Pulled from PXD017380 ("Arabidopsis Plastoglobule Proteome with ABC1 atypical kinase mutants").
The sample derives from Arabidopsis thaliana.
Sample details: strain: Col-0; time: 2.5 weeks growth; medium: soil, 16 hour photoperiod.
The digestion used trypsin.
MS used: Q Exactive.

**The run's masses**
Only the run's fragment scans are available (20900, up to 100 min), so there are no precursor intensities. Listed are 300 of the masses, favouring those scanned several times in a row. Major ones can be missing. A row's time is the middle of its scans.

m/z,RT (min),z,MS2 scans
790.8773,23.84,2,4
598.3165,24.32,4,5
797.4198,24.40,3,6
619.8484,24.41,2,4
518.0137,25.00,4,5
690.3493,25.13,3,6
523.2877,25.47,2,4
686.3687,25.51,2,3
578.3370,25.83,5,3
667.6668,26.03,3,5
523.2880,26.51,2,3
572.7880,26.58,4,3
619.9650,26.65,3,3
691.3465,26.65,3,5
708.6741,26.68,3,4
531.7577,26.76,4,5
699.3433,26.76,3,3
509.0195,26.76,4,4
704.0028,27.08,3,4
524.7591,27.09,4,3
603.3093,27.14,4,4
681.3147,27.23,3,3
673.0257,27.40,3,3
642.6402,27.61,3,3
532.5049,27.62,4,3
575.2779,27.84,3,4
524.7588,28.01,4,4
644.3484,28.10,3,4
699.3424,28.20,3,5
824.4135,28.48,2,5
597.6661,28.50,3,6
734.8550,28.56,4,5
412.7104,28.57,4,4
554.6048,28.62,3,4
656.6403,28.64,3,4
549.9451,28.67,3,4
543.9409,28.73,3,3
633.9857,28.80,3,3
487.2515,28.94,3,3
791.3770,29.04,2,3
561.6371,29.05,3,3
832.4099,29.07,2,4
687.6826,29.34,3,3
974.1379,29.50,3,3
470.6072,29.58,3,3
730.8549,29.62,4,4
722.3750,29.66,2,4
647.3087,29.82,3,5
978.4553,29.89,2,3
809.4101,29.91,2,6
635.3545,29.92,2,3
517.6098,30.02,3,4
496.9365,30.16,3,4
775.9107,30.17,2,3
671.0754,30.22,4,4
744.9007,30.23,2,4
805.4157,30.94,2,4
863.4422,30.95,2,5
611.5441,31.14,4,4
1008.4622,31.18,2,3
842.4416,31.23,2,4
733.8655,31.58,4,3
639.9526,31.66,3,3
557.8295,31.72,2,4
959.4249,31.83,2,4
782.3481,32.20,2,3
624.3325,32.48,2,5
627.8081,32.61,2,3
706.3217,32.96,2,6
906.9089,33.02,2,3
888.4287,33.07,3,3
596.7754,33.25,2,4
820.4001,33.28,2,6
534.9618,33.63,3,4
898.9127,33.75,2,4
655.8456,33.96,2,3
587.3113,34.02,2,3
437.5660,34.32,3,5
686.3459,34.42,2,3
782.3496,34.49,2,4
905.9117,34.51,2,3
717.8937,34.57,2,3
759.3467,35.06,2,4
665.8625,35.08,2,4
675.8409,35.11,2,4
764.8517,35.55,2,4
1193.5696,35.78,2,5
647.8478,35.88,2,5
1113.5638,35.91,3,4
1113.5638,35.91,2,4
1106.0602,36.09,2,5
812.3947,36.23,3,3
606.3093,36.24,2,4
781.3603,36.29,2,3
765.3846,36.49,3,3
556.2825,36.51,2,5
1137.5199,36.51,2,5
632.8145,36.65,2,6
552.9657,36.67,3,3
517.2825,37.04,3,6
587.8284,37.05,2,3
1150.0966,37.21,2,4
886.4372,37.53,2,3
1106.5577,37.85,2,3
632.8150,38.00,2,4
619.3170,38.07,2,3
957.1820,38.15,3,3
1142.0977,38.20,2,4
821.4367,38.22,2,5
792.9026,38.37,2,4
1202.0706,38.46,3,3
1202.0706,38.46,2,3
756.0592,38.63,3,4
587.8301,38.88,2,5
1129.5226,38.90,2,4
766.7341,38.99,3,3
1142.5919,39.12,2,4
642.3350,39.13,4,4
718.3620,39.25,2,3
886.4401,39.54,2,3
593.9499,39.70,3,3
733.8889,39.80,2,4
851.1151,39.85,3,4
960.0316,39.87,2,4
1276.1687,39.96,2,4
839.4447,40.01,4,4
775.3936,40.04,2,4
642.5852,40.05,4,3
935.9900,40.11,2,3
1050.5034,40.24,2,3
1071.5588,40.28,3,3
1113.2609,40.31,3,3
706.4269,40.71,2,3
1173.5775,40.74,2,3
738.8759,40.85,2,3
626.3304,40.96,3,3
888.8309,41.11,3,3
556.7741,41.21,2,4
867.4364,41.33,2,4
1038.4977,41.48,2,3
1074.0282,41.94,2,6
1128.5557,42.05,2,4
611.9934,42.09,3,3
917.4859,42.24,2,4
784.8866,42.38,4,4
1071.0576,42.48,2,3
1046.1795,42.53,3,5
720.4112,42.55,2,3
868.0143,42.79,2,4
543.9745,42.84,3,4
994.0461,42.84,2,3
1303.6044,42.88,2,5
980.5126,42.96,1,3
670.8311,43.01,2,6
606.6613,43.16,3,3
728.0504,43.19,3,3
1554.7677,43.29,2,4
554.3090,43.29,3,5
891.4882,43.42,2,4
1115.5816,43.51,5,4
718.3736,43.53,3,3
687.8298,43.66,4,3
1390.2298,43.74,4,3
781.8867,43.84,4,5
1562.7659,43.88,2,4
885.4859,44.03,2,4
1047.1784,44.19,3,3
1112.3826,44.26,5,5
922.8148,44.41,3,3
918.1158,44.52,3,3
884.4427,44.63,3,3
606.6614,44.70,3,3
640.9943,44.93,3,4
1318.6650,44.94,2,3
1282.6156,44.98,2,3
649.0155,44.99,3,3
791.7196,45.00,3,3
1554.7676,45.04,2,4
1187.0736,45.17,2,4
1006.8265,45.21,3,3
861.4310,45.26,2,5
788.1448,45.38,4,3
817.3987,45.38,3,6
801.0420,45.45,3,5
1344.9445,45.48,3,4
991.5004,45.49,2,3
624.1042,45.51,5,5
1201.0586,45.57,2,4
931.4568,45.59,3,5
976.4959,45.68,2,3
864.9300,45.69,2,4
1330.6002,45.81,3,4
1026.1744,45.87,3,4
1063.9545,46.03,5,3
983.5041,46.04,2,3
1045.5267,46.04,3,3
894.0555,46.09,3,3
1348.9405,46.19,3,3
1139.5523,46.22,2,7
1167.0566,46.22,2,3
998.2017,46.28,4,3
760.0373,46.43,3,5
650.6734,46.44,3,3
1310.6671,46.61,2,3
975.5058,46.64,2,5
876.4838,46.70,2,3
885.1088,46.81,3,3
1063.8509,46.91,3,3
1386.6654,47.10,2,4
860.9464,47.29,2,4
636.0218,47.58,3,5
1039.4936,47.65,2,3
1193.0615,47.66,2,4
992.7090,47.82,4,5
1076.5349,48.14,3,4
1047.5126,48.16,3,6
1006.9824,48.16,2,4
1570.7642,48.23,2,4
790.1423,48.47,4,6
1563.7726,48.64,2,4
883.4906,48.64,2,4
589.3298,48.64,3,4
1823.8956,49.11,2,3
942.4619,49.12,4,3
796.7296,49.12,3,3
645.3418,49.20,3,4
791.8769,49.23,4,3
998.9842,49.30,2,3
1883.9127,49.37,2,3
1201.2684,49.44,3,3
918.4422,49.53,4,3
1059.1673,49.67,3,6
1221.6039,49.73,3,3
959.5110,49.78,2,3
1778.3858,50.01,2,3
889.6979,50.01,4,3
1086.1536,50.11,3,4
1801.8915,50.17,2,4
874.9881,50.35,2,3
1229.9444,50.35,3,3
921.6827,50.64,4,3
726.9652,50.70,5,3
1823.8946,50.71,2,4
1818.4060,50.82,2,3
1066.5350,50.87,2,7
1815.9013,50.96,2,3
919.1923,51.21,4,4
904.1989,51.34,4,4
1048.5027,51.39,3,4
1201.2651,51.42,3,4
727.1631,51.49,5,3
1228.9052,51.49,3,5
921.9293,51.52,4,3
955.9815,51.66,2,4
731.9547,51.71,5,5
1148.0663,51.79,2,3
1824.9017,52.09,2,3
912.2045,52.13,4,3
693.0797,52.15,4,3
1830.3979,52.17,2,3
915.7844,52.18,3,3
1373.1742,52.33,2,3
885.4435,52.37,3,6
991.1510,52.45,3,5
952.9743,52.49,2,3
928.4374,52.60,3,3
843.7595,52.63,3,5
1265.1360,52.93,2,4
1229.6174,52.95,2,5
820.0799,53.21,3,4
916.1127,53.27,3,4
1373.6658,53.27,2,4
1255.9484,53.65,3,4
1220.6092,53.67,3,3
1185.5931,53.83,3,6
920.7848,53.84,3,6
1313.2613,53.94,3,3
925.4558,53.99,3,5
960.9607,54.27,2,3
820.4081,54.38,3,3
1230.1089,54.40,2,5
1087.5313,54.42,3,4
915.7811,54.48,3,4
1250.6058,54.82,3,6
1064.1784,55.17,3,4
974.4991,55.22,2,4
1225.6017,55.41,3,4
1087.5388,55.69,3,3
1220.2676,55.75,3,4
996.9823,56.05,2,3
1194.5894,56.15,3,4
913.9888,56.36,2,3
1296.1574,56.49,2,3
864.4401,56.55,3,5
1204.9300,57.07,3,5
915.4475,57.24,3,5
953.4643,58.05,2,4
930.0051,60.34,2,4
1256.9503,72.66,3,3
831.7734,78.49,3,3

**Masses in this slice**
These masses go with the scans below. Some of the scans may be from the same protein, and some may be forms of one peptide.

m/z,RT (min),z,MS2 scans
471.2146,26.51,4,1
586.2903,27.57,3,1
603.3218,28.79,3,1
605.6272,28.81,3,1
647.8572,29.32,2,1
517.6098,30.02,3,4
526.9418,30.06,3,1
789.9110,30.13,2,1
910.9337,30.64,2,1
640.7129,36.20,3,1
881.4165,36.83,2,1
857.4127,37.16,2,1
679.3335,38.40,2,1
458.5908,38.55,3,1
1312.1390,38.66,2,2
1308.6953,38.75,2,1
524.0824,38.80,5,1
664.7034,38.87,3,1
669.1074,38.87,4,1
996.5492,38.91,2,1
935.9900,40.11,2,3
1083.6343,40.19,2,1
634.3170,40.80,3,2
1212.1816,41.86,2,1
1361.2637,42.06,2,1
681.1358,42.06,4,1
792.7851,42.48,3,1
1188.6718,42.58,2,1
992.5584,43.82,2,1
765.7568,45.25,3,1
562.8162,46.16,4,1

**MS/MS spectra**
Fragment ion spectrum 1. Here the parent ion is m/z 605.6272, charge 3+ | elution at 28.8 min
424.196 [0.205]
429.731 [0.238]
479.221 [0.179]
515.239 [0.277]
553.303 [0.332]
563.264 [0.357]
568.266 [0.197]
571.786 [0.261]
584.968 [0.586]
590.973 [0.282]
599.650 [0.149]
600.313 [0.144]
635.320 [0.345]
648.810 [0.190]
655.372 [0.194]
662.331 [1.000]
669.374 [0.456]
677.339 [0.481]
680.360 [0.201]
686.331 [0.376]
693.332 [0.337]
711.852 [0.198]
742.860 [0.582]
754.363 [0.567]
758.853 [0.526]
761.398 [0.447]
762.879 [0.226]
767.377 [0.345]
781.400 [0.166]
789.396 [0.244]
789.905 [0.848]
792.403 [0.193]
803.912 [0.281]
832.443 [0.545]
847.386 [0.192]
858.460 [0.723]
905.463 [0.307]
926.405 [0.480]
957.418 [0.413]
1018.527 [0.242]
Possible peptides:
#1 GDVKDPETDPVVQMER | strong, 90%
Marked peaks: 662.331 [y5]; 858.460 [y7]; 761.398 [y6]; 957.418 [b9]; 563.264 [y4]; 515.239 [b5]; 429.731 [y7++]; 568.266 [b11-H2O++]; 479.221 [b9++]

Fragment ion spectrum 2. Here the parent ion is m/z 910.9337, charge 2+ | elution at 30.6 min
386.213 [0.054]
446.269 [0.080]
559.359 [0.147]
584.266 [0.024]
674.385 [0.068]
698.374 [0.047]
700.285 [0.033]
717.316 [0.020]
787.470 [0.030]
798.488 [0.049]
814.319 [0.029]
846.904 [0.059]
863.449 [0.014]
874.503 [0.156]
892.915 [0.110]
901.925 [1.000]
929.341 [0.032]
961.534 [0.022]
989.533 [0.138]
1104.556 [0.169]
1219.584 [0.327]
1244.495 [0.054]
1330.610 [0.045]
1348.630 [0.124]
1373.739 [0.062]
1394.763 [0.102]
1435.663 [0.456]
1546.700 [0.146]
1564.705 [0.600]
Possible peptides:
#1 QKESEDDDSLDISAIR | very strong, 99%
Marked peaks: 901.925 [precursor-H2O++]; 1564.705 [y14]; 1435.663 [y13]; 1219.584 [y11]; 1104.556 [y10]; 874.503 [y8]; 559.359 [y5]; 1546.700 [y14-H2O]; 989.533 [y9]; 1348.630 [y12]; 446.269 [y4]; 674.385 [y6]; 846.904 [y15++]; 1244.495 [b11-H2O]; 1330.610 [y12-H2O]; 700.285 [b6-NH3]; 787.470 [y7]; 814.319 [b7-H2O]; 584.266 [b5-H2O]

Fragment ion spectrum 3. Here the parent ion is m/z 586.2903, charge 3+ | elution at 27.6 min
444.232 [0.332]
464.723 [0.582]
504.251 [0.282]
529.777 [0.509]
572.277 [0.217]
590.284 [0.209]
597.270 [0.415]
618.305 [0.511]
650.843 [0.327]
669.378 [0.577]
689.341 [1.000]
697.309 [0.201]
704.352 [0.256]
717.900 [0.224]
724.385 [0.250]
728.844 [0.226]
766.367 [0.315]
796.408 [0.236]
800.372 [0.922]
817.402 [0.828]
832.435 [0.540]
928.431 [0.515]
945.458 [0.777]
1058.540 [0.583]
Possible peptides:
#1 EPTELEIQQANYHGK | very strong, 99%
Marked peaks: 689.341 [y6]; 800.372 [y7-NH3]; 817.402 [y7]; 945.458 [y8]; 1058.540 [y9]; 464.723 [y8-NH3++]; 928.431 [y8-NH3]; 618.305 [y5]; 529.777 [y9++]; 650.843 [y11++]

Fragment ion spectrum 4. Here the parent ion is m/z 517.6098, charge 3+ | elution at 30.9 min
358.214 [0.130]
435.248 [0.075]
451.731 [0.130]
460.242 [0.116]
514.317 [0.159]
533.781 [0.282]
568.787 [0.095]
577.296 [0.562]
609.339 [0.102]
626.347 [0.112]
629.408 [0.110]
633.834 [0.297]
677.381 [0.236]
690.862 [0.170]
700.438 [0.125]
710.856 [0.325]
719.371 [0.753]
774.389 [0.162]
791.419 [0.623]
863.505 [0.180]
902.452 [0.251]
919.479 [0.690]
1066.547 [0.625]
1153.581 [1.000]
Possible peptides:
#1 IGNLSFQNYRPNK | very strong, 99%
Marked peaks: 1153.581 [y9]; 719.371 [y12++]; 919.479 [y7]; 1066.547 [y8]; 791.419 [y6]; 577.296 [y9++]; 710.856 [y12-NH3++]; 633.834 [y10++]; 533.781 [y8++]; 902.452 [y7-NH3]; 677.381 [y5]; 690.862 [y11++]; 774.389 [y6-NH3]; 514.317 [y4]; 358.214 [y3]; 451.731 [y7-NH3++]; 460.242 [y7++]; 568.787 [y9-NH3++]

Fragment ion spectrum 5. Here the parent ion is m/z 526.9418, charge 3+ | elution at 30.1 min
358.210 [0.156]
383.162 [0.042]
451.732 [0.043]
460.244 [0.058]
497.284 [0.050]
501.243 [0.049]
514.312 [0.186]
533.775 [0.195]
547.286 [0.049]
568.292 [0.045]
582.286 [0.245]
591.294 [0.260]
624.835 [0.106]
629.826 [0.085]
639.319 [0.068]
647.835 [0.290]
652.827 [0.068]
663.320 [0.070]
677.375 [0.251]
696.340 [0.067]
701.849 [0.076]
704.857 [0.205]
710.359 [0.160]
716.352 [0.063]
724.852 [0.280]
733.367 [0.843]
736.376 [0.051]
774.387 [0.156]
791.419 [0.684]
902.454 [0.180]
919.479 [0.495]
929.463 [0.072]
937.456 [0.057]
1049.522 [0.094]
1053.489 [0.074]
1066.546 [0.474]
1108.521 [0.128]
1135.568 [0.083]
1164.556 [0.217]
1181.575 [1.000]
Against scan 4, the neutral mass is about 28.00 Da heavier. Recurring here: that scan's y3, y4, y5, y6, y7, y7++, y8 and y8++. Shifted by that mass, divided by the ion's charge: that scan's y9 to 1181.575, y9++ to 591.294, y10++ to 647.835, y11++ to 704.857, y12++ to 733.367.
Possible peptides:
#1 IGNLS(+27.99)FQNYRPNK | strong, 90%
Marked peaks: 1181.575 [y9]; 733.367 [y12++]; 791.419 [y6]; 919.479 [y7]; 1066.546 [y8]; 647.835 [y10++]; 724.852 [y12-NH3++]; 591.294 [y9++]; 677.375 [y5]; 582.286 [y9-H2O++]; 1164.556 [y9-NH3]; 704.857 [y11++]; 533.775 [y8++]; 514.312 [y4]; 358.210 [y3]; 774.387 [y6-NH3]; 1049.522 [y8-NH3]; 639.319 [y10-NH3++]; 696.340 [y11-NH3++]; 460.244 [y7++]; 497.284 [y4-NH3]; 451.732 [y7-NH3++]

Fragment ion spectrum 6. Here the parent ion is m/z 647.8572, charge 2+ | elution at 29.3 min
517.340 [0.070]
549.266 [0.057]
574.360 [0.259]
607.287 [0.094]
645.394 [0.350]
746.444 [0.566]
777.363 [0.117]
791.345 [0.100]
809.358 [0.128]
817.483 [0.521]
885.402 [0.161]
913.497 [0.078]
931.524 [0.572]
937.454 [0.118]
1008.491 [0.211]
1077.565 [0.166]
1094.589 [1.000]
Possible peptides:
#1 TVYNATAGGIISK | very strong, 99%
Marked peaks: 1094.589 [y11]; 931.524 [y10]; 746.444 [y8]; 817.483 [y9]; 645.394 [y7]; 574.360 [y6]; 1077.565 [y11-NH3]; 517.340 [y5]; 549.266 [b5]

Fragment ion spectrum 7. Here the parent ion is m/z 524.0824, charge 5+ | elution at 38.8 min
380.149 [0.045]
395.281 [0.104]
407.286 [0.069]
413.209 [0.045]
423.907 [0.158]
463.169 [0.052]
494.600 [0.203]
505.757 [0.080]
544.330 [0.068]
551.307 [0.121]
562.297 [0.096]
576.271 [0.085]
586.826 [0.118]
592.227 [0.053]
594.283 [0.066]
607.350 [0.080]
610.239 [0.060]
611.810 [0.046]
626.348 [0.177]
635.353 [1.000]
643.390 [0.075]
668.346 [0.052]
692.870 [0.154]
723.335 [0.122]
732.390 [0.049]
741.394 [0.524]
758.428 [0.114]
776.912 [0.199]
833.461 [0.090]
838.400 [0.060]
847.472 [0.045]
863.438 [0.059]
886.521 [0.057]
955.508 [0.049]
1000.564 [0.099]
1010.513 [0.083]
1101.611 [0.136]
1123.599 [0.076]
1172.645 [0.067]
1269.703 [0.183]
Possible peptides:
#1 YSEITFPILAPDPATNKDVHFLK | very strong, 99%
Marked peaks: 635.353 [y11++]; 741.394 [y13++]; 494.600 [y13+++]; 776.912 [y14++]; 1269.703 [y11]; 626.348 [y11-H2O++]; 423.907 [y11+++]; 692.870 [y12++]; 1101.611 [y9]; 723.335 [b6-H2O]; 551.307 [y9++]; 586.826 [y10++]; 758.428 [y6]; 1000.564 [y8]; 833.461 [y15++]; 576.271 [b5-H2O]; 607.350 [internal PILAPD]; 643.390 [y5]; 544.330 [y4]; 1172.645 [y10]; 594.283 [b5]; 838.400 [b7]; 886.521 [y7]; 732.390 [y13-H2O++]; 380.149 [b3]

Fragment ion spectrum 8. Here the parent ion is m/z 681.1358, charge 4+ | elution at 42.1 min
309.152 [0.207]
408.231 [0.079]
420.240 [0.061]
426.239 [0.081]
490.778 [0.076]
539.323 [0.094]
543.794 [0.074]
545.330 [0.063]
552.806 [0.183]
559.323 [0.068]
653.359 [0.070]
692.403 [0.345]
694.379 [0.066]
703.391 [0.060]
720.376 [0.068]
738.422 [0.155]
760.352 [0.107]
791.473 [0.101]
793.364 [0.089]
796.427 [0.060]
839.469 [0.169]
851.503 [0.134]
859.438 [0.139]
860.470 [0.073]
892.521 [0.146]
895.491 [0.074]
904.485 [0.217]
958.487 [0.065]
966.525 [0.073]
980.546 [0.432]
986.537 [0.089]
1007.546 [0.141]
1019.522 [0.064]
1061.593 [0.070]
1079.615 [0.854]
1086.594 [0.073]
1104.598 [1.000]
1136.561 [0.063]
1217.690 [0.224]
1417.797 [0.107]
Possible peptides:
#1 LANKPVDIEVPQTVLPDTVFEAVVK | very strong, 99%
Marked peaks: 1104.598 [y10]; 1079.615 [b10]; 980.546 [b9]; 692.403 [y6]; 1217.690 [y11]; 552.806 [y10++]; 738.422 [b7]; 892.521 [y8]; 1007.546 [y9]; 851.503 [b8]; 1417.797 [y13]; 791.473 [y7]; 539.323 [internal PQTVL]; 426.239 [internal VPQT]; 490.778 [b9++]; 543.794 [y10-H2O++]; 1086.594 [y10-H2O]; 1061.593 [b10-H2O]; 694.379 [b13-H2O++]; 545.330 [y5]; 703.391 [b13++]

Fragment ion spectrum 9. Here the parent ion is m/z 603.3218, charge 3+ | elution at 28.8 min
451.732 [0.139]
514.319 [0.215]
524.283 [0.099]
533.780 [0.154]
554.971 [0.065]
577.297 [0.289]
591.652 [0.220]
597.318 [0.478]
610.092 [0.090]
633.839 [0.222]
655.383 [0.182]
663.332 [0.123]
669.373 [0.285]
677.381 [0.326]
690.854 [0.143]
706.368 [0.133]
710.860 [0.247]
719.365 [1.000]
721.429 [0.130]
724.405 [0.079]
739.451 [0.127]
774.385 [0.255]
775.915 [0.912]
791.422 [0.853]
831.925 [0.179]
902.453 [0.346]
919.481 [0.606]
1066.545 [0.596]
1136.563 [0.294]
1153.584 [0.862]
Compared with scan 4, this peptide measures about 257.14 Da heavier. Recurring here: scan 4's y7, y8, y8++, y9, y9++, y10++, y11++ and y12++.
Possible peptides:
#1 EKIGNLSFQNYRPNK | very strong, 99%
Marked peaks: 719.365 [y12++]; 775.915 [y13++]; 1153.584 [y9]; 791.422 [y6]; 919.481 [y7]; 1066.545 [y8]; 597.318 [precursor-H2O+++]; 902.453 [y7-NH3]; 677.381 [y5]; 1136.563 [y9-NH3]; 577.297 [y9++]; 710.860 [y12-NH3++]; 633.839 [y10++]; 514.319 [y4]; 655.383 [b6]; 533.780 [y8++]; 690.854 [y11++]; 451.732 [y7-NH3++]; 524.283 [b5-H2O]; 724.405 [b7-H2O]

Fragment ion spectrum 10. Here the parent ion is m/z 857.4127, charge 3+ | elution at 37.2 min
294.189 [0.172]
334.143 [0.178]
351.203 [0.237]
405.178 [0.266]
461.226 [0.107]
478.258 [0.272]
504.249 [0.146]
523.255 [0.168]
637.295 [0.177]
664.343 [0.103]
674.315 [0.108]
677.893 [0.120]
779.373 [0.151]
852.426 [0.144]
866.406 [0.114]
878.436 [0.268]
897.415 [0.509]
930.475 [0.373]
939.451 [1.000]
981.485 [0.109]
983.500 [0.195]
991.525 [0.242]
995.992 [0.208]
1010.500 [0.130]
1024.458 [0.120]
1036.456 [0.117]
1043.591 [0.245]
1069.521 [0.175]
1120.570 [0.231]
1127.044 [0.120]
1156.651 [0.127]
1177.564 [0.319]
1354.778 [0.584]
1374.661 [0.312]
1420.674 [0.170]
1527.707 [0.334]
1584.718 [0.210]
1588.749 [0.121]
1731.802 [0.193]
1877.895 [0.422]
Possible peptides: no reliable match

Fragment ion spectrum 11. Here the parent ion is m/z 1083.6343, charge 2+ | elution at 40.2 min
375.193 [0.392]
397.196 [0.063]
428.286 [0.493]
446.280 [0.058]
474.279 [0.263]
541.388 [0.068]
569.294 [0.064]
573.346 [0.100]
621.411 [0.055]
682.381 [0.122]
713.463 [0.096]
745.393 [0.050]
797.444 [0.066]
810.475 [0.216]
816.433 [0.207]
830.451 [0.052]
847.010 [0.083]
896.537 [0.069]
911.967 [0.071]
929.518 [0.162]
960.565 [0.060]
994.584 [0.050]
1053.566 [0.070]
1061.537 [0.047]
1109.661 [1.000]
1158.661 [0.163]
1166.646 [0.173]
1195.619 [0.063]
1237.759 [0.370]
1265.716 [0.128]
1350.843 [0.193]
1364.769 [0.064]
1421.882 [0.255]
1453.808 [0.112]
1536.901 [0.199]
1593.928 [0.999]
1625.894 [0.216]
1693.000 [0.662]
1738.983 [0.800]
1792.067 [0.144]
Possible peptides:
#1 VFQVVGDALKPALDTALPIAK | very strong, 99%
Marked peaks: 1109.661 [y11]; 1593.928 [y16]; 1738.983 [b17]; 1693.000 [y17]; 428.286 [y4]; 1237.759 [y12]; 474.279 [b4]; 1421.882 [y14]; 1625.894 [b16]; 810.475 [y8-H2O]; 816.433 [b8]; 1536.901 [y15]; 1350.843 [y13]; 929.518 [b9]; 1792.067 [y18]; 1453.808 [b14]; 573.346 [b5]; 713.463 [y7]; 847.010 [y17++]; 896.537 [y18++]; 569.294 [internal PALDTA]; 960.565 [y19++]; 446.280 [a4]; 994.584 [y10-H2O]; 745.393 [b7]

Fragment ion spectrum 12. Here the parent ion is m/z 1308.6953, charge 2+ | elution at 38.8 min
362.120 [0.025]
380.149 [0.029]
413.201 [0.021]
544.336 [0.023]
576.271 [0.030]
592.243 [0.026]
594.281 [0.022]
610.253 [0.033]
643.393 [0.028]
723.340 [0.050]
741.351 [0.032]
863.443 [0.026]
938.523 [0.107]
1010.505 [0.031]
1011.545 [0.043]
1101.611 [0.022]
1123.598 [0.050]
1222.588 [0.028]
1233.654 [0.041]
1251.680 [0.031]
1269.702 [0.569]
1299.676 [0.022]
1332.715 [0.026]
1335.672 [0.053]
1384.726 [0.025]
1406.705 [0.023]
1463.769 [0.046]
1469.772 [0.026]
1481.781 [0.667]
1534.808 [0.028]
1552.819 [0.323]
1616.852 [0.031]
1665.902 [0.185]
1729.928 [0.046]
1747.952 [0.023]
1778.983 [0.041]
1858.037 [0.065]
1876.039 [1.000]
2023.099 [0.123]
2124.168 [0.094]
Same neutral mass as scan 7, at another charge and at about the same time. Recurring here: scan 7's b3, b5, y5, y9 and y11.
Possible peptides:
#1 YSEITFPILAPDPATNKDVHFLK | very strong, 99%
Marked peaks: 1876.039 [y17]; 1481.781 [y13]; 1269.702 [y11]; 1552.819 [y14]; 1665.902 [y15]; 2023.099 [y18]; 938.523 [y17++]; 2124.168 [y19]; 1858.037 [y17-H2O]; 723.340 [b6-H2O]; 1463.769 [y13-H2O]; 1778.983 [y16]; 741.351 [b6]; 1251.680 [y11-H2O]; 576.271 [b5-H2O]; 380.149 [b3]; 1534.808 [y14-H2O]; 643.393 [y5]; 1384.726 [y12]; 1101.611 [y9]; 594.281 [b5]; 1299.676 [precursor-H2O++]

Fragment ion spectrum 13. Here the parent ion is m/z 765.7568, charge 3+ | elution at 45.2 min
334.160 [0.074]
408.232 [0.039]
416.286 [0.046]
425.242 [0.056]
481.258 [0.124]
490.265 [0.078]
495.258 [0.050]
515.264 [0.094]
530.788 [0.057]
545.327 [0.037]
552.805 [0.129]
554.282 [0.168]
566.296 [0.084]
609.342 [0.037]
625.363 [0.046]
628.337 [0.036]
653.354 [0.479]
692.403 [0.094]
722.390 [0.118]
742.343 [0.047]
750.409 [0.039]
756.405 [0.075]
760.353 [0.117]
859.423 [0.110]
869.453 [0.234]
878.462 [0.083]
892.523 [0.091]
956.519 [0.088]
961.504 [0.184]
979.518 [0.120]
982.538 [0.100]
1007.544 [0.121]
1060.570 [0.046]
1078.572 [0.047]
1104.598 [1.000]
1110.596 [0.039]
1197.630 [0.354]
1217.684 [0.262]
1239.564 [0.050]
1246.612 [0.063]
Compared with scan 8, the neutral mass is about 426.27 Da lighter. Shared peaks include that scan's y5, y6, y8, y9, y10, y10++ and y11. Shifted by that mass: that scan's b8 to 425.242 (b4 here), b9 to 554.282 (b5 here), b10 to 653.354 (b6 here).
Possible peptides:
#1 PVDIEVPQTVLPDTVFEAVVK | very strong, 99%
Marked peaks: 1104.598 [y10]; 653.354 [b6]; 1217.684 [y11]; 961.504 [b9-H2O]; 554.282 [b5]; 552.805 [y10++]; 1007.544 [y9]; 979.518 [b9]; 692.403 [y6]; 892.523 [y8]; 878.462 [b8]; 425.242 [b4]; 1078.572 [b10]; 416.286 [y4]; 1060.570 [b10-H2O]; 750.409 [b7]; 545.327 [y5]; 609.342 [y11++]

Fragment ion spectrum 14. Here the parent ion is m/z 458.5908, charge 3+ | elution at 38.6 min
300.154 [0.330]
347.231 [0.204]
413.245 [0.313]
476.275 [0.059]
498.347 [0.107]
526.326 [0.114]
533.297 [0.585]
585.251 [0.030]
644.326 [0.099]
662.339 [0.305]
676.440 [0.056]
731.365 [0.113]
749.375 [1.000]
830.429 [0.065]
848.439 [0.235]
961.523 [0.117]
Possible peptides:
#1 GLELLVSEGESIK | very strong, 99%
Marked peaks: 749.375 [y7]; 533.297 [y5]; 300.154 [b3]; 413.245 [b4]; 662.339 [y6]; 848.439 [y8]; 347.231 [y3]; 961.523 [y9]; 526.326 [b5]; 731.365 [y7-H2O]; 644.326 [y6-H2O]; 830.429 [y8-H2O]; 476.275 [y4]

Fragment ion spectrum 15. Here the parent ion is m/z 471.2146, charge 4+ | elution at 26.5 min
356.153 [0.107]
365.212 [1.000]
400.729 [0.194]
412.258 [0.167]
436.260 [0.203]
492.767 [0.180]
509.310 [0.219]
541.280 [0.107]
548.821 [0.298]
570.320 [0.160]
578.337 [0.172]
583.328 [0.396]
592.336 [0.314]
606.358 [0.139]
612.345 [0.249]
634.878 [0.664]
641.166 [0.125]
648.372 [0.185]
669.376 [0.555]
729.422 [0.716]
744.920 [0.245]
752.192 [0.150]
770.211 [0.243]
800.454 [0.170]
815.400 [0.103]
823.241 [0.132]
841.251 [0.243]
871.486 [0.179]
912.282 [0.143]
Possible peptides:
#1 DGEEGEEAAVAAPEEVKK with an aluminium ion in place of three protons (+23.958 Da); the site is not settled | weak, 40%
#2 another sequence or form | weak, 60%
Marked peaks: 365.212 [y6++]; 729.422 [y6]; 612.345 [y12-H2O++]; 770.211 [b7]; 841.251 [b8]; 400.729 [y7++]; 871.486 [y8]; 800.454 [y7]; 752.192 [b7-H2O]; 912.282 [b9]; 823.241 [b8-H2O]; 641.166 [b6]

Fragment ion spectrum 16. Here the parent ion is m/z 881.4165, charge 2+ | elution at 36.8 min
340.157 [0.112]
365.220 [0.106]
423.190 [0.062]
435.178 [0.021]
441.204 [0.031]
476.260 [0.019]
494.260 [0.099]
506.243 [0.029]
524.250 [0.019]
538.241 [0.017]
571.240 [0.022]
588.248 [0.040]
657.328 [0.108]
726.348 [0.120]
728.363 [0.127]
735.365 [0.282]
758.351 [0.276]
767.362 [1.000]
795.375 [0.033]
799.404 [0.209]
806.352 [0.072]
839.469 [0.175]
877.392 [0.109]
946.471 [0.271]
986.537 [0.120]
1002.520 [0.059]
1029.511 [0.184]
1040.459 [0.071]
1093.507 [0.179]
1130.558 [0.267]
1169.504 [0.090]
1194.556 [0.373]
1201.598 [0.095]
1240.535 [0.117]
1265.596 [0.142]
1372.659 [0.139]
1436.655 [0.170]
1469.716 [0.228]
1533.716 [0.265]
Possible peptides:
#1 EVPGNATM(+15.99)FAAYEAFK | very strong, 99%
Marked peaks: 767.362 [y14++]; 1194.556 [y10]; 735.365 [y14-CH4SO++]; 758.351 [y14-H2O++]; 946.471 [y8]; 1130.558 [y10-CH4SO]; 1533.716 [y14]; 1469.716 [y14-CH4SO]; 799.404 [y7]; 1029.511 [y9-CH4SO]; 1093.507 [y9]; 1436.655 [y13]; 1265.596 [y11]; 1372.659 [y13-CH4SO]; 728.363 [y6]; 657.328 [y5]; 365.220 [y3]; 494.260 [y4]; 1201.598 [y11-CH4SO]; 588.248 [internal PGNATM(+15.99)]

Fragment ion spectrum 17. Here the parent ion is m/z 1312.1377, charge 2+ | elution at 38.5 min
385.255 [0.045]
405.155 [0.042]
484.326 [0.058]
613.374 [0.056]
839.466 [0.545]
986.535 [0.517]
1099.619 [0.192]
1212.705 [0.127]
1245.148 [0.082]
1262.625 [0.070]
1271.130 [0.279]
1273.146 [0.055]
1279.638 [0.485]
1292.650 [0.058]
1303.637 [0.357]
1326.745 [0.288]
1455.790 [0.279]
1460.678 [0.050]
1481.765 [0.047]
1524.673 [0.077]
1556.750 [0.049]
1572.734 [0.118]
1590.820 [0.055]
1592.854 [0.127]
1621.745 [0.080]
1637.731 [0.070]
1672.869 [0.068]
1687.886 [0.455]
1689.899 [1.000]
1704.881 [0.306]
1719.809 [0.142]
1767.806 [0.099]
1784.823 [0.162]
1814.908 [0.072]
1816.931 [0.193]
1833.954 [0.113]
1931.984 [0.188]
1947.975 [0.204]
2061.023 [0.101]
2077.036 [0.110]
Possible peptides: not identified

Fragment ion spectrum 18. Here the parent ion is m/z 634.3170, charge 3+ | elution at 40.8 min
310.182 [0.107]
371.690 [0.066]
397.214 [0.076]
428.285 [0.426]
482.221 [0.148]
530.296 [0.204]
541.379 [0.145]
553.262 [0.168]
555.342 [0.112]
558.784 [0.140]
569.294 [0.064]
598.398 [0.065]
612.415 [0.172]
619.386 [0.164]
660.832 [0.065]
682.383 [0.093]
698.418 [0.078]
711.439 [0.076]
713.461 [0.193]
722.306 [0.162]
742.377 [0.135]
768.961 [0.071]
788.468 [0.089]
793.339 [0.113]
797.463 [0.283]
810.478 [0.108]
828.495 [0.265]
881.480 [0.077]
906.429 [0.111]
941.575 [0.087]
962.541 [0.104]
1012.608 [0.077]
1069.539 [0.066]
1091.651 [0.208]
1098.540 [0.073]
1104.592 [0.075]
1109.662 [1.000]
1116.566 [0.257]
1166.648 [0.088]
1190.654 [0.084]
Possible peptides:
#1 YSEITFPILAPDPATNK with an aluminium ion in place of three protons (+23.958 Da) (unlocalised) | weak, 40%
#2 another sequence or form | weak, 60%
Marked peaks: 530.296 [y5]; 742.377 [y7]; 371.690 [y7++]

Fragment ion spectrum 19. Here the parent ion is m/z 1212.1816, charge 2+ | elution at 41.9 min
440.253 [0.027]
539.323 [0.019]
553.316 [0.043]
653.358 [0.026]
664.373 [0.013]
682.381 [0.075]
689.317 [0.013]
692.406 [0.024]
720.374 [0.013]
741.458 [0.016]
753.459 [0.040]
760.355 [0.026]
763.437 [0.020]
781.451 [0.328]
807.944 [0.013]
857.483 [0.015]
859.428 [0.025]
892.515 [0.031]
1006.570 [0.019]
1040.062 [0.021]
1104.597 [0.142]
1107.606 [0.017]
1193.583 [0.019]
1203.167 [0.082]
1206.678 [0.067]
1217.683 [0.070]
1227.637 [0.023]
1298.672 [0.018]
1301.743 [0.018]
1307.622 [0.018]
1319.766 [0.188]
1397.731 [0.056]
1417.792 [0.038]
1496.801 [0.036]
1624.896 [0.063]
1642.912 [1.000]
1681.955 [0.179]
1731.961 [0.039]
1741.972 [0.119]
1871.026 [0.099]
Relative to scan 13, the neutral mass is about 128.10 Da heavier. Shared peaks include scan 13's y6, y8, y10 and y11. Moved by the same mass: scan 13's b5 to 682.381 (b6 here), b6 to 781.451 (b7 here), b8 to 1006.570 (b9 here), b9 to 1107.606 (b10 here), b10 to 1206.678 (b11 here).
Possible peptides:
#1 KPVDIEVPQTVLPDTVFEAVVK | very strong, 99%
Marked peaks: 1642.912 [y15]; 781.451 [b7]; 1319.766 [b12]; 1104.597 [y10]; 1741.972 [y16]; 1871.026 [y17]; 1203.167 [precursor-H2O++]; 682.381 [b6]; 1217.683 [y11]; 1206.678 [b11]; 1624.896 [y15-H2O]; 753.459 [a7]; 1731.961 [b16]; 1417.792 [y13]; 892.515 [y8]; 440.253 [b4]; 653.358 [internal PVDIEV]; 692.406 [y6]; 1040.062 [b19++]; 763.437 [b7-H2O]; 539.323 [internal PQTVL]; 1006.570 [b9]; 1301.743 [b12-H2O]; 1107.606 [b10]; 857.483 [b16-H2O++]; 664.373 [b6-H2O]; 689.317 [internal PDTVFE]; 807.944 [b15-H2O++]

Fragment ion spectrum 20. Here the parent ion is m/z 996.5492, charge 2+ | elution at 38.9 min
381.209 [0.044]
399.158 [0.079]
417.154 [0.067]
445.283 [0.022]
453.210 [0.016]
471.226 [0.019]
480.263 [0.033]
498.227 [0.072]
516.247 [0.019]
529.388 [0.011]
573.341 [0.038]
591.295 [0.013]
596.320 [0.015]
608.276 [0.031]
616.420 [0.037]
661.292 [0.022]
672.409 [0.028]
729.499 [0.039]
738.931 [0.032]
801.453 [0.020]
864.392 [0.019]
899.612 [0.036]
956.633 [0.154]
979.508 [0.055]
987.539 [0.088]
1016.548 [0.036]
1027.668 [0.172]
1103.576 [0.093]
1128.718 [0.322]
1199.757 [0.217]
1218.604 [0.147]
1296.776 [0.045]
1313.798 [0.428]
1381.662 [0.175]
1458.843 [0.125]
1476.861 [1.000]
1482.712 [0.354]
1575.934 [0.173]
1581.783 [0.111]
Possible peptides:
#1 SNNTVYNATAGGIISKILR | very strong, 99%
Marked peaks: 1476.861 [y14]; 1313.798 [y13]; 1128.718 [y11]; 1199.757 [y12]; 1575.934 [y15]; 1027.668 [y10]; 956.633 [y9]; 1458.843 [y14-H2O]; 987.539 [precursor-H2O++]; 1296.776 [y13-NH3]; 729.499 [y6]; 616.420 [y5]; 899.612 [y8]; 738.931 [y14++]; 661.292 [b6-H2O]; 516.247 [b5]; 864.392 [b8]; 529.388 [y4]
Likely interfering peptide: GFGFVTYDSSQEVQNAIK [z=2] - 445.283 [y4]; 573.341 [y5]; 672.409 [y6]; 801.453 [y7]; 1016.548 [y9]; 1103.576 [y10]; 1218.604 [y11]; 1381.662 [y12]; 1482.712 [y13]; 1581.783 [y14]

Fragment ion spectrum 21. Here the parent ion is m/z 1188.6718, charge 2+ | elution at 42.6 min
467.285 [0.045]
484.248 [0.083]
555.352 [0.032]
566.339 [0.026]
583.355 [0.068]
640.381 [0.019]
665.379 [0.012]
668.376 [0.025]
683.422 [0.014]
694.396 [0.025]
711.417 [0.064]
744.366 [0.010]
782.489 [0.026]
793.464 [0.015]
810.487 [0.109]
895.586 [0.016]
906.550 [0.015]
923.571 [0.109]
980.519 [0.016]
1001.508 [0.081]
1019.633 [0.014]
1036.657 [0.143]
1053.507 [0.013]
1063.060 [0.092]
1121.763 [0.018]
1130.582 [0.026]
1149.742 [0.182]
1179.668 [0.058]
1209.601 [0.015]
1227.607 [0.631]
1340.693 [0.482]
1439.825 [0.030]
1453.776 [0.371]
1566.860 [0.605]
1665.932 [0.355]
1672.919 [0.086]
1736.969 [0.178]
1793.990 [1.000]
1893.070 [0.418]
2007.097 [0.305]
Possible peptides:
#1 KGALNVGAVLILPEGFELAPPDR | very strong, 99%
Marked peaks: 1793.990 [y17]; 1227.607 [y11]; 1566.860 [y14]; 1340.693 [y12]; 1453.776 [y13]; 1665.932 [y15]; 2007.097 [y19]; 1149.742 [b12]; 1736.969 [y16]; 1036.657 [b11]; 923.571 [b10]; 810.487 [b9]; 1001.508 [y9]; 583.355 [b6]; 711.417 [b8]; 1179.668 [precursor-H2O++]; 782.489 [a9]; 668.376 [y6]; 694.396 [b8-NH3]; 640.381 [b7]; 906.550 [b10-NH3]; 1209.601 [y11-H2O]; 793.464 [b9-NH3]; 1019.633 [b11-NH3]; 683.422 [a8]

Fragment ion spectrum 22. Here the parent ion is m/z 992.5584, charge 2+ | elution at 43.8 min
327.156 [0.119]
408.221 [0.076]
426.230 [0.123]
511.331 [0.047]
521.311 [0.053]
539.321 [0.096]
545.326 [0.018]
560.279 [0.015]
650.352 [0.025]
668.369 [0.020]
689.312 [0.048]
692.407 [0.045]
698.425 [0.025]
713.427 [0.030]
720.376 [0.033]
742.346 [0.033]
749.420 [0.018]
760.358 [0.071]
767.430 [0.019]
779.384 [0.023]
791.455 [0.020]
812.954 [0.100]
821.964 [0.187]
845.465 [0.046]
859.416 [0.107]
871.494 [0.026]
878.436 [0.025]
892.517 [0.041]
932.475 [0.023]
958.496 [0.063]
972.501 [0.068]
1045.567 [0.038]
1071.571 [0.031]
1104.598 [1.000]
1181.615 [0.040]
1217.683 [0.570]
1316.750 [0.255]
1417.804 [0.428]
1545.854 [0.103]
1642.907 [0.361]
Against scan 13, the neutral mass is about 311.15 Da lighter. Recurring here: that scan's y5, y6, y8, y10 and y11. Shifted by that mass: that scan's b9 to 668.369 (b6 here), b10 to 767.430 (b7 here).
Possible peptides:
#1 IEVPQTVLPDTVFEAVVK | very strong, 99%
Marked peaks: 1104.598 [y10]; 1217.683 [y11]; 1417.804 [y13]; 1642.907 [y15]; 1316.750 [y12]; 821.964 [y15++]; 1545.854 [y14]; 812.954 [y15-H2O++]; 539.321 [internal PQTVL]; 689.312 [internal PDTVFE]; 692.407 [y6]; 892.517 [y8]; 871.494 [y16++]; 650.352 [b6-H2O]; 668.369 [b6]; 767.430 [b7]; 749.420 [b7-H2O]; 545.326 [y5]

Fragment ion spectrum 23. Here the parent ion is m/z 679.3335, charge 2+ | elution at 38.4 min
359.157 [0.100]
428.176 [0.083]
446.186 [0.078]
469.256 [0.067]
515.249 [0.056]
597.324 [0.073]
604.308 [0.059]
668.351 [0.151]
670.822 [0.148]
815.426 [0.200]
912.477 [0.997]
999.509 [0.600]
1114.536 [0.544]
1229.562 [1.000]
Possible peptides:
#1 KDDSPFAQFFR | very strong, 99%
Marked peaks: 1229.562 [y10]; 912.477 [y7]; 999.509 [y8]; 1114.536 [y9]; 815.426 [y6]; 668.351 [y5]; 670.822 [precursor-NH3++]; 359.157 [b3]; 428.176 [b4-H2O]; 446.186 [b4]; 597.324 [y4]; 469.256 [y3]

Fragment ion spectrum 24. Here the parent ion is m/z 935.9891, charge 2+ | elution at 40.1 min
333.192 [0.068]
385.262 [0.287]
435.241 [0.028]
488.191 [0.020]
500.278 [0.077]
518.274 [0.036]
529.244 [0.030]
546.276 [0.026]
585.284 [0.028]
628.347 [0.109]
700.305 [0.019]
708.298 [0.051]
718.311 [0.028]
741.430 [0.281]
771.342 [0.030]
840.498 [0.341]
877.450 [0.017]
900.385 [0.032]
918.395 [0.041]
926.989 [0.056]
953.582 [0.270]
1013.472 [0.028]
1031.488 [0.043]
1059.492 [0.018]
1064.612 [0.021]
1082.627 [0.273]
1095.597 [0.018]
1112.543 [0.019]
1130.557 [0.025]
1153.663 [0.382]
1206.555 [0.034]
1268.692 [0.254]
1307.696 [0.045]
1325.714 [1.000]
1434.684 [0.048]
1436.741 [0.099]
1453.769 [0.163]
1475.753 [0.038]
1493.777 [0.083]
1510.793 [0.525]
Possible peptides:
#1 VGGFGQGDAEIVLQDPLR | very strong, 99%
Marked peaks: 1325.714 [y12]; 1510.793 [y14]; 1153.663 [y10]; 840.498 [y7]; 385.262 [y3]; 741.430 [y6]; 1082.627 [y9]; 953.582 [y8]; 1268.692 [y11]; 1453.769 [y13]; 628.347 [y5]; 1436.741 [y13-NH3]; 1493.777 [y14-NH3]; 500.278 [y4]; 926.989 [precursor-H2O++]; 1307.696 [y12-H2O]; 1031.488 [b11]; 918.395 [b10]; 518.274 [a6]; 900.385 [b10-H2O]; 771.342 [b9-H2O]; 529.244 [b6-NH3]; 718.311 [b8]; 1013.472 [b11-H2O]; 585.284 [b7-H2O]; 546.276 [b6]; 1130.557 [b12]; 1064.612 [y9-H2O]; 700.305 [b8-H2O]; 1112.543 [b12-H2O]; 877.450 [y17-H2O++]

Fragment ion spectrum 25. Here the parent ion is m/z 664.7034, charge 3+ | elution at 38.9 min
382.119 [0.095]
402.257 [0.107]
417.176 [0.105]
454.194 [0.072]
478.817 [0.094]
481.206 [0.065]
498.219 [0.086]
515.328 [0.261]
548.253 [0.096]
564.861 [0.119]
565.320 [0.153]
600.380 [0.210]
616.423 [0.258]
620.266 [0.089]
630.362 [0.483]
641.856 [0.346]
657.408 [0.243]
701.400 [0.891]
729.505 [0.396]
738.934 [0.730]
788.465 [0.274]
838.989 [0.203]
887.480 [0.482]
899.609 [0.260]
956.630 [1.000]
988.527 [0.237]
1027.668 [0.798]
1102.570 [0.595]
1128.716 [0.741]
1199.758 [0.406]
Same neutral mass as scan 20, in a different charge state and at about the same time. Shared peaks include scan 20's y5, y6, y8, y9, y10, y11, y12 and y14++.
Possible peptides:
#1 SNNTVYNATAGGIISKILR | very strong, 99%
Marked peaks: 956.630 [y9]; 1027.668 [y10]; 1128.716 [y11]; 738.934 [y14++]; 1199.758 [y12]; 729.505 [y6]; 788.465 [y15++]; 899.609 [y8]; 616.423 [y5]; 657.408 [y13++]; 600.380 [y12++]; 838.989 [y16++]; 564.861 [y11++]; 417.176 [b4]; 478.817 [y9++]

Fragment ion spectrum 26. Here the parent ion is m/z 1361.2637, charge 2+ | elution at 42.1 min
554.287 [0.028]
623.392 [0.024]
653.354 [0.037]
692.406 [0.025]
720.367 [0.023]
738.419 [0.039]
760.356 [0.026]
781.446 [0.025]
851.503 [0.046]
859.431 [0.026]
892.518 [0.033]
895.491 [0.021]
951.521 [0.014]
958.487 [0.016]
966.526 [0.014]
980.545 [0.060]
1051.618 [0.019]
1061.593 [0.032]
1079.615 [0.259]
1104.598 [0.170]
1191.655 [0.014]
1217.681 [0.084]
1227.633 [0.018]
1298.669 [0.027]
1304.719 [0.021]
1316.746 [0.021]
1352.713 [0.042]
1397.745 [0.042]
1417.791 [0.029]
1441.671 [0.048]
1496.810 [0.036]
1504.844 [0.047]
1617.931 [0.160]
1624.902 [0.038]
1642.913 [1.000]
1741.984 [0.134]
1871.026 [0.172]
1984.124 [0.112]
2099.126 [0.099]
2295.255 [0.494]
The same neutral mass as scan 8, at another charge and at about the same time. Shared peaks include that scan's b8, b9, b10, y6, y8, y10, y11 and y13.
Possible peptides:
#1 LANKPVDIEVPQTVLPDTVFEAVVK | very strong, 99%
Marked peaks: 1642.913 [y15]; 2295.255 [y21]; 1079.615 [b10]; 1871.026 [y17]; 1104.598 [y10]; 1617.931 [b15]; 1741.984 [y16]; 1984.124 [y18]; 2099.126 [y19]; 1217.681 [y11]; 980.545 [b9]; 1504.844 [b14]; 851.503 [b8]; 738.419 [b7]; 1624.902 [y15-H2O]; 653.354 [internal PVDIEV]; 892.518 [y8]; 1417.791 [y13]; 554.287 [internal PVDIE]; 692.406 [y6]; 623.392 [b6]; 1316.746 [y12]; 1304.719 [b12]; 1051.618 [a10]

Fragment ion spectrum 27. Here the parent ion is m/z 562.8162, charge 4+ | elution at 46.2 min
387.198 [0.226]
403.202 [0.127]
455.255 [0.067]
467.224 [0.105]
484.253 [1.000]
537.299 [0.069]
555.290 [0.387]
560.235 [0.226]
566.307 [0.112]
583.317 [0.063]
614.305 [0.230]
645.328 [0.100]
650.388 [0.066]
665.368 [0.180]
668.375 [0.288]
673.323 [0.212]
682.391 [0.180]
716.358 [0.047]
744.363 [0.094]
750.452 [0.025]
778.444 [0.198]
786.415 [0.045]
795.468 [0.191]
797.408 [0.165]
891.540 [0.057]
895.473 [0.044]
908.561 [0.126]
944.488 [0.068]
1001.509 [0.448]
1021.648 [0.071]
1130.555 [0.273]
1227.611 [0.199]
Relative to scan 21, the neutral mass is about 128.09 Da lighter. Recurring here: that scan's y6, y9 and y11. Shifted by that mass: that scan's b6 to 455.255 (b5 here), b8 to 583.317 (b7 here), b9 to 682.391 (b8 here), b10 to 795.468 (b9 here), b11 to 908.561 (b10 here).
Possible peptides:
#1 GALNVGAVLILPEGFELAPPDR | very strong, 99%
Marked peaks: 484.253 [y4]; 1001.509 [y9]; 555.290 [y5]; 668.375 [y6]; 1130.555 [y10]; 614.305 [y11++]; 560.235 [internal PEGFE]; 387.198 [y3]; 673.323 [internal PEGFEL]; 1227.611 [y11]; 778.444 [b9-NH3]; 795.468 [b9]; 665.368 [b8-NH3]; 682.391 [b8]; 797.408 [y7]; 908.561 [b10]; 467.224 [y4-NH3]; 1021.648 [b11]; 944.488 [y8]; 455.255 [b5]; 583.317 [b7]; 891.540 [b10-NH3]

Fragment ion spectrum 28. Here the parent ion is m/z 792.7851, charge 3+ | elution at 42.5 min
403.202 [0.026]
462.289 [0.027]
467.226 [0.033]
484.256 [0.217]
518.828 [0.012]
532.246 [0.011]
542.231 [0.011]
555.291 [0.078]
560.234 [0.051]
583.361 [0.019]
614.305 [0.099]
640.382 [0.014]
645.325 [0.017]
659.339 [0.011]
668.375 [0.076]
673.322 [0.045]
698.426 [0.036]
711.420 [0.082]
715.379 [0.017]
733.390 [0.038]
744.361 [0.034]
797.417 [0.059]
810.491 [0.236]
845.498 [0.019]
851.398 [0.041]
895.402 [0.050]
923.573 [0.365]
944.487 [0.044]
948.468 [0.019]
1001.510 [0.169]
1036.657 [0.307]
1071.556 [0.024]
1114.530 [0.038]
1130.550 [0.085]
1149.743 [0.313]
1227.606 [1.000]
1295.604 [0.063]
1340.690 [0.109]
The same neutral mass as scan 21, at another charge and at about the same time. Shared peaks include scan 21's b9, b10, b11, b12, y6, y9, y11 and y12.
Possible peptides:
#1 KGALNVGAVLILPEGFELAPPDR | very strong, 99%
Marked peaks: 1227.606 [y11]; 923.573 [b10]; 1149.743 [b12]; 1036.657 [b11]; 810.491 [b9]; 484.256 [y4]; 1001.510 [y9]; 1340.690 [y12]; 614.305 [y11++]; 1130.550 [y10]; 711.420 [b8]; 555.291 [y5]; 668.375 [y6]; 797.417 [y7]; 560.234 [internal PEGFE]; 673.322 [internal PEGFEL]; 944.487 [y8]; 467.226 [y4-NH3]; 462.289 [b10++]; 583.361 [b6]; 640.382 [b7]; 518.828 [b11++]

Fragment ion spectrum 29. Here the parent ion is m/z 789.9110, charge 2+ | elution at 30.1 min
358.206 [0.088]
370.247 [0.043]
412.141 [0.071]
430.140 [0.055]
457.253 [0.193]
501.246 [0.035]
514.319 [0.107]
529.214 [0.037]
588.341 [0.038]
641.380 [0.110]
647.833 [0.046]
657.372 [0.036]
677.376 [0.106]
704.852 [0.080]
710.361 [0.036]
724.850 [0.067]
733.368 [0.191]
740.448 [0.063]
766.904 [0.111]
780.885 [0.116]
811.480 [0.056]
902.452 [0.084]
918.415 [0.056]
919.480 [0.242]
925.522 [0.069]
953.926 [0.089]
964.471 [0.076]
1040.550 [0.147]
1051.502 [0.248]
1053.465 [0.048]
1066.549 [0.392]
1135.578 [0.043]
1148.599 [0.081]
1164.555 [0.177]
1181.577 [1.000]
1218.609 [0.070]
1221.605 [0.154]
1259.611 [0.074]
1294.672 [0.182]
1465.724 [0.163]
The same neutral mass as scan 5, in a different charge state and at about the same time. The peaks in common include that scan's y4, y5, y7, y8, y9, y10++, y11++ and y12++.
Possible peptides:
#1 IGNLS(+27.99)FQNYRPNK | strong, 90%
Marked peaks: 1181.577 [y9]; 1066.549 [y8]; 919.480 [y7]; 733.368 [y12++]; 1294.672 [y10]; 1164.555 [y9-NH3]; 1465.724 [y12]; 1221.605 [b10]; 514.319 [y4]; 677.376 [y5]; 358.206 [y3]; 902.452 [b8]; 704.852 [y11++]; 724.850 [y12-NH3++]; 647.833 [y10++]

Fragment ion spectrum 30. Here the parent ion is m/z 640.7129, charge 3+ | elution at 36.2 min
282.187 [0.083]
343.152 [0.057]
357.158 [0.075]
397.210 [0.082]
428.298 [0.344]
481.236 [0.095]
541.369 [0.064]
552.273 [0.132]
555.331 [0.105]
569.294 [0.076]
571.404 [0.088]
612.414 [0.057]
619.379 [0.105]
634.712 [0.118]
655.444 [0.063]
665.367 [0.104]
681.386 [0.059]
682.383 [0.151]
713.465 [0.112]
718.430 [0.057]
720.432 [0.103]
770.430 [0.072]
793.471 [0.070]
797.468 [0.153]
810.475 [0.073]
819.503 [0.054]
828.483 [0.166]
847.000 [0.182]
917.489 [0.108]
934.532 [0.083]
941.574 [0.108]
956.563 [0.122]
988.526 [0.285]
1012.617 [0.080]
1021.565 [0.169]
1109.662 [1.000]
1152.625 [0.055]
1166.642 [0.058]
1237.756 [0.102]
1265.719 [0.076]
Against scan 11, this peptide measures about 246.14 Da lighter. Shared peaks include scan 11's y7, y11, y12 and y17++.
Possible peptides:
#1 QVVGDALKPALDTALPIAK | very strong, 99%
Marked peaks: 1109.662 [y11]; 847.000 [y17++]; 828.483 [y8]; 797.468 [y16++]; 552.273 [b6-H2O]; 634.712 [precursor-H2O+++]; 713.465 [y7]; 941.574 [y9]; 619.379 [y12++]; 555.331 [y11++]; 665.367 [b7-H2O]; 1237.756 [y12]; 481.236 [b5-H2O]; 397.210 [internal PALD]; 1012.617 [y10]; 569.294 [internal PALDTA]; 810.475 [y8-H2O]; 793.471 [b8-H2O]; 541.369 [y5]; 681.386 [b14-H2O++]; 612.414 [y6]

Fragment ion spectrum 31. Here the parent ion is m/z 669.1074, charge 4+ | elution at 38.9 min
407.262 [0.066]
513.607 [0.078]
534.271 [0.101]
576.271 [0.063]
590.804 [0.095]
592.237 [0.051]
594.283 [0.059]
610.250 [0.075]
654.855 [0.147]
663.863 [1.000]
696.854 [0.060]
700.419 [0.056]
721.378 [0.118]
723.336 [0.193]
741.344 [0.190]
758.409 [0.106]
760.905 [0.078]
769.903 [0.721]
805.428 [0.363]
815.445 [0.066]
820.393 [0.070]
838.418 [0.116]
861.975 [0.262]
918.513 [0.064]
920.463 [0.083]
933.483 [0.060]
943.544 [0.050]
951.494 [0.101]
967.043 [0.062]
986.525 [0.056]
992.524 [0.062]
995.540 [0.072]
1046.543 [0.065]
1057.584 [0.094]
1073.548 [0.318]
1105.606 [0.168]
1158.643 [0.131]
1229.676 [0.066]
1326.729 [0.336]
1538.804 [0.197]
Against scan 12, this peptide measures about 57.02 Da heavier. The peaks in common include that scan's b5 and b6. Shifted by that mass, divided by the ion's charge: that scan's y5 to 700.419, y9 to 1158.643, y11 to 1326.729, y13 to 1538.804, y17++ to 967.043.
Possible peptides:
#1 YSEITFPILAPDPATNKDVH(+57.02)FLK | moderate, 70%
#2 another sequence or form | very weak, 30%
Marked peaks: 663.863 [y11++]; 769.903 [y13++]; 805.428 [y14++]; 1326.729 [y11]; 861.975 [y15++]; 1538.804 [y13]; 723.336 [b6-H2O]; 741.344 [b6]; 654.855 [y11-H2O++]; 1158.643 [y9]; 721.378 [y12++]; 838.418 [b7]; 951.494 [b8]; 1057.584 [y8]; 513.607 [y13+++]; 760.905 [y13-H2O++]; 820.393 [b7-H2O]; 1229.676 [y10]; 815.445 [y6]; 407.262 [y3]; 918.513 [y16++]; 576.271 [b5-H2O]; 967.043 [y17++]; 933.483 [b8-H2O]; 594.283 [b5]; 700.419 [y5]; 943.544 [y7]

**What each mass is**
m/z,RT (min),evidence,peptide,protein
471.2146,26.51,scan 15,"DGEEGEEAAVAAPEEVKK, carrying an aluminium ion in place of three protons (+23.958 Da) at an undetermined site (only a guess)","RPS8A, if the peptide is right"
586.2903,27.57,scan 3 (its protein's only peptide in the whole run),EPTELEIQQANYHGK,At5g58800 (rests on one peptide)
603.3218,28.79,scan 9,EKIGNLSFQNYRPNK,petA
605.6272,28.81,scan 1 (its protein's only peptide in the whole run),GDVKDPETDPVVQMER,ECHIA (rests on one peptide)
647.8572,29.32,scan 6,TVYNATAGGIISK,petA
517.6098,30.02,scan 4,IGNLSFQNYRPNK,petA
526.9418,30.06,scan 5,IGNLS(+27.99)FQNYRPNK,petA
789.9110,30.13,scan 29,IGNLS(+27.99)FQNYRPNK,petA
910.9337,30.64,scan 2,QKESEDDDSLDISAIR,IF3-4
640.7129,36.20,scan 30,QVVGDALKPALDTALPIAK,CAS
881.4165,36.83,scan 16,EVPGNATM(+15.99)FAAYEAFK,BOU
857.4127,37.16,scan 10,no label,-
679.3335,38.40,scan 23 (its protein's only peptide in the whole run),KDDSPFAQFFR,Uncharacterized protein At5g13720 (Q8L645) (rests on one peptide)
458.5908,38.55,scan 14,GLELLVSEGESIK,petA
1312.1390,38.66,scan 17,no label,-
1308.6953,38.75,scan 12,YSEITFPILAPDPATNKDVHFLK,petA
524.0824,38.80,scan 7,YSEITFPILAPDPATNKDVHFLK,petA
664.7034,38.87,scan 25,SNNTVYNATAGGIISKILR,petA
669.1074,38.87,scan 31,YSEITFPILAPDPATNKDVH(+57.02)FLK (uncertain),"petA, if the peptide is right"
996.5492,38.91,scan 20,SNNTVYNATAGGIISKILR,petA
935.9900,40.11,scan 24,VGGFGQGDAEIVLQDPLR,petA
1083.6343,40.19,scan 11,VFQVVGDALKPALDTALPIAK,CAS
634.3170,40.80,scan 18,"YSEITFPILAPDPATNK and an aluminium ion in place of three protons (+23.958 Da), position not fixed by the fragments (only a guess)","petA, if the peptide is right"
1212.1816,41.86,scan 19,KPVDIEVPQTVLPDTVFEAVVK,petA
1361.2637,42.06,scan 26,LANKPVDIEVPQTVLPDTVFEAVVK,petA
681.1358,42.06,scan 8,LANKPVDIEVPQTVLPDTVFEAVVK,petA
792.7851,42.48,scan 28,KGALNVGAVLILPEGFELAPPDR,petA
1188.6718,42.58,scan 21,KGALNVGAVLILPEGFELAPPDR,petA
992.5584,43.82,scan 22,IEVPQTVLPDTVFEAVVK,petA
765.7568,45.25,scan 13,PVDIEVPQTVLPDTVFEAVVK,petA
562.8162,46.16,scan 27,GALNVGAVLILPEGFELAPPDR,petA

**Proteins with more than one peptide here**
- Scans 4, 5, 6, 7, 8, 9, 12, 13, 14, 19, 20, 21, 22, 24, 25, 26, 27, 28 and 29: 13 peptides of Cytochrome f (petA, P56771). These scans cover residues 61-85, 101-123, 130-144, 158-180, 201-219, 245-257 and 268-285 of its 320 residues. Scans 18 and 31 may belong here too.
- Scans 11 and 30: 2 peptides of Calcium sensing receptor, chloroplastic (CAS, Q9FN48). These scans cover residues 94-114 of its 387 residues.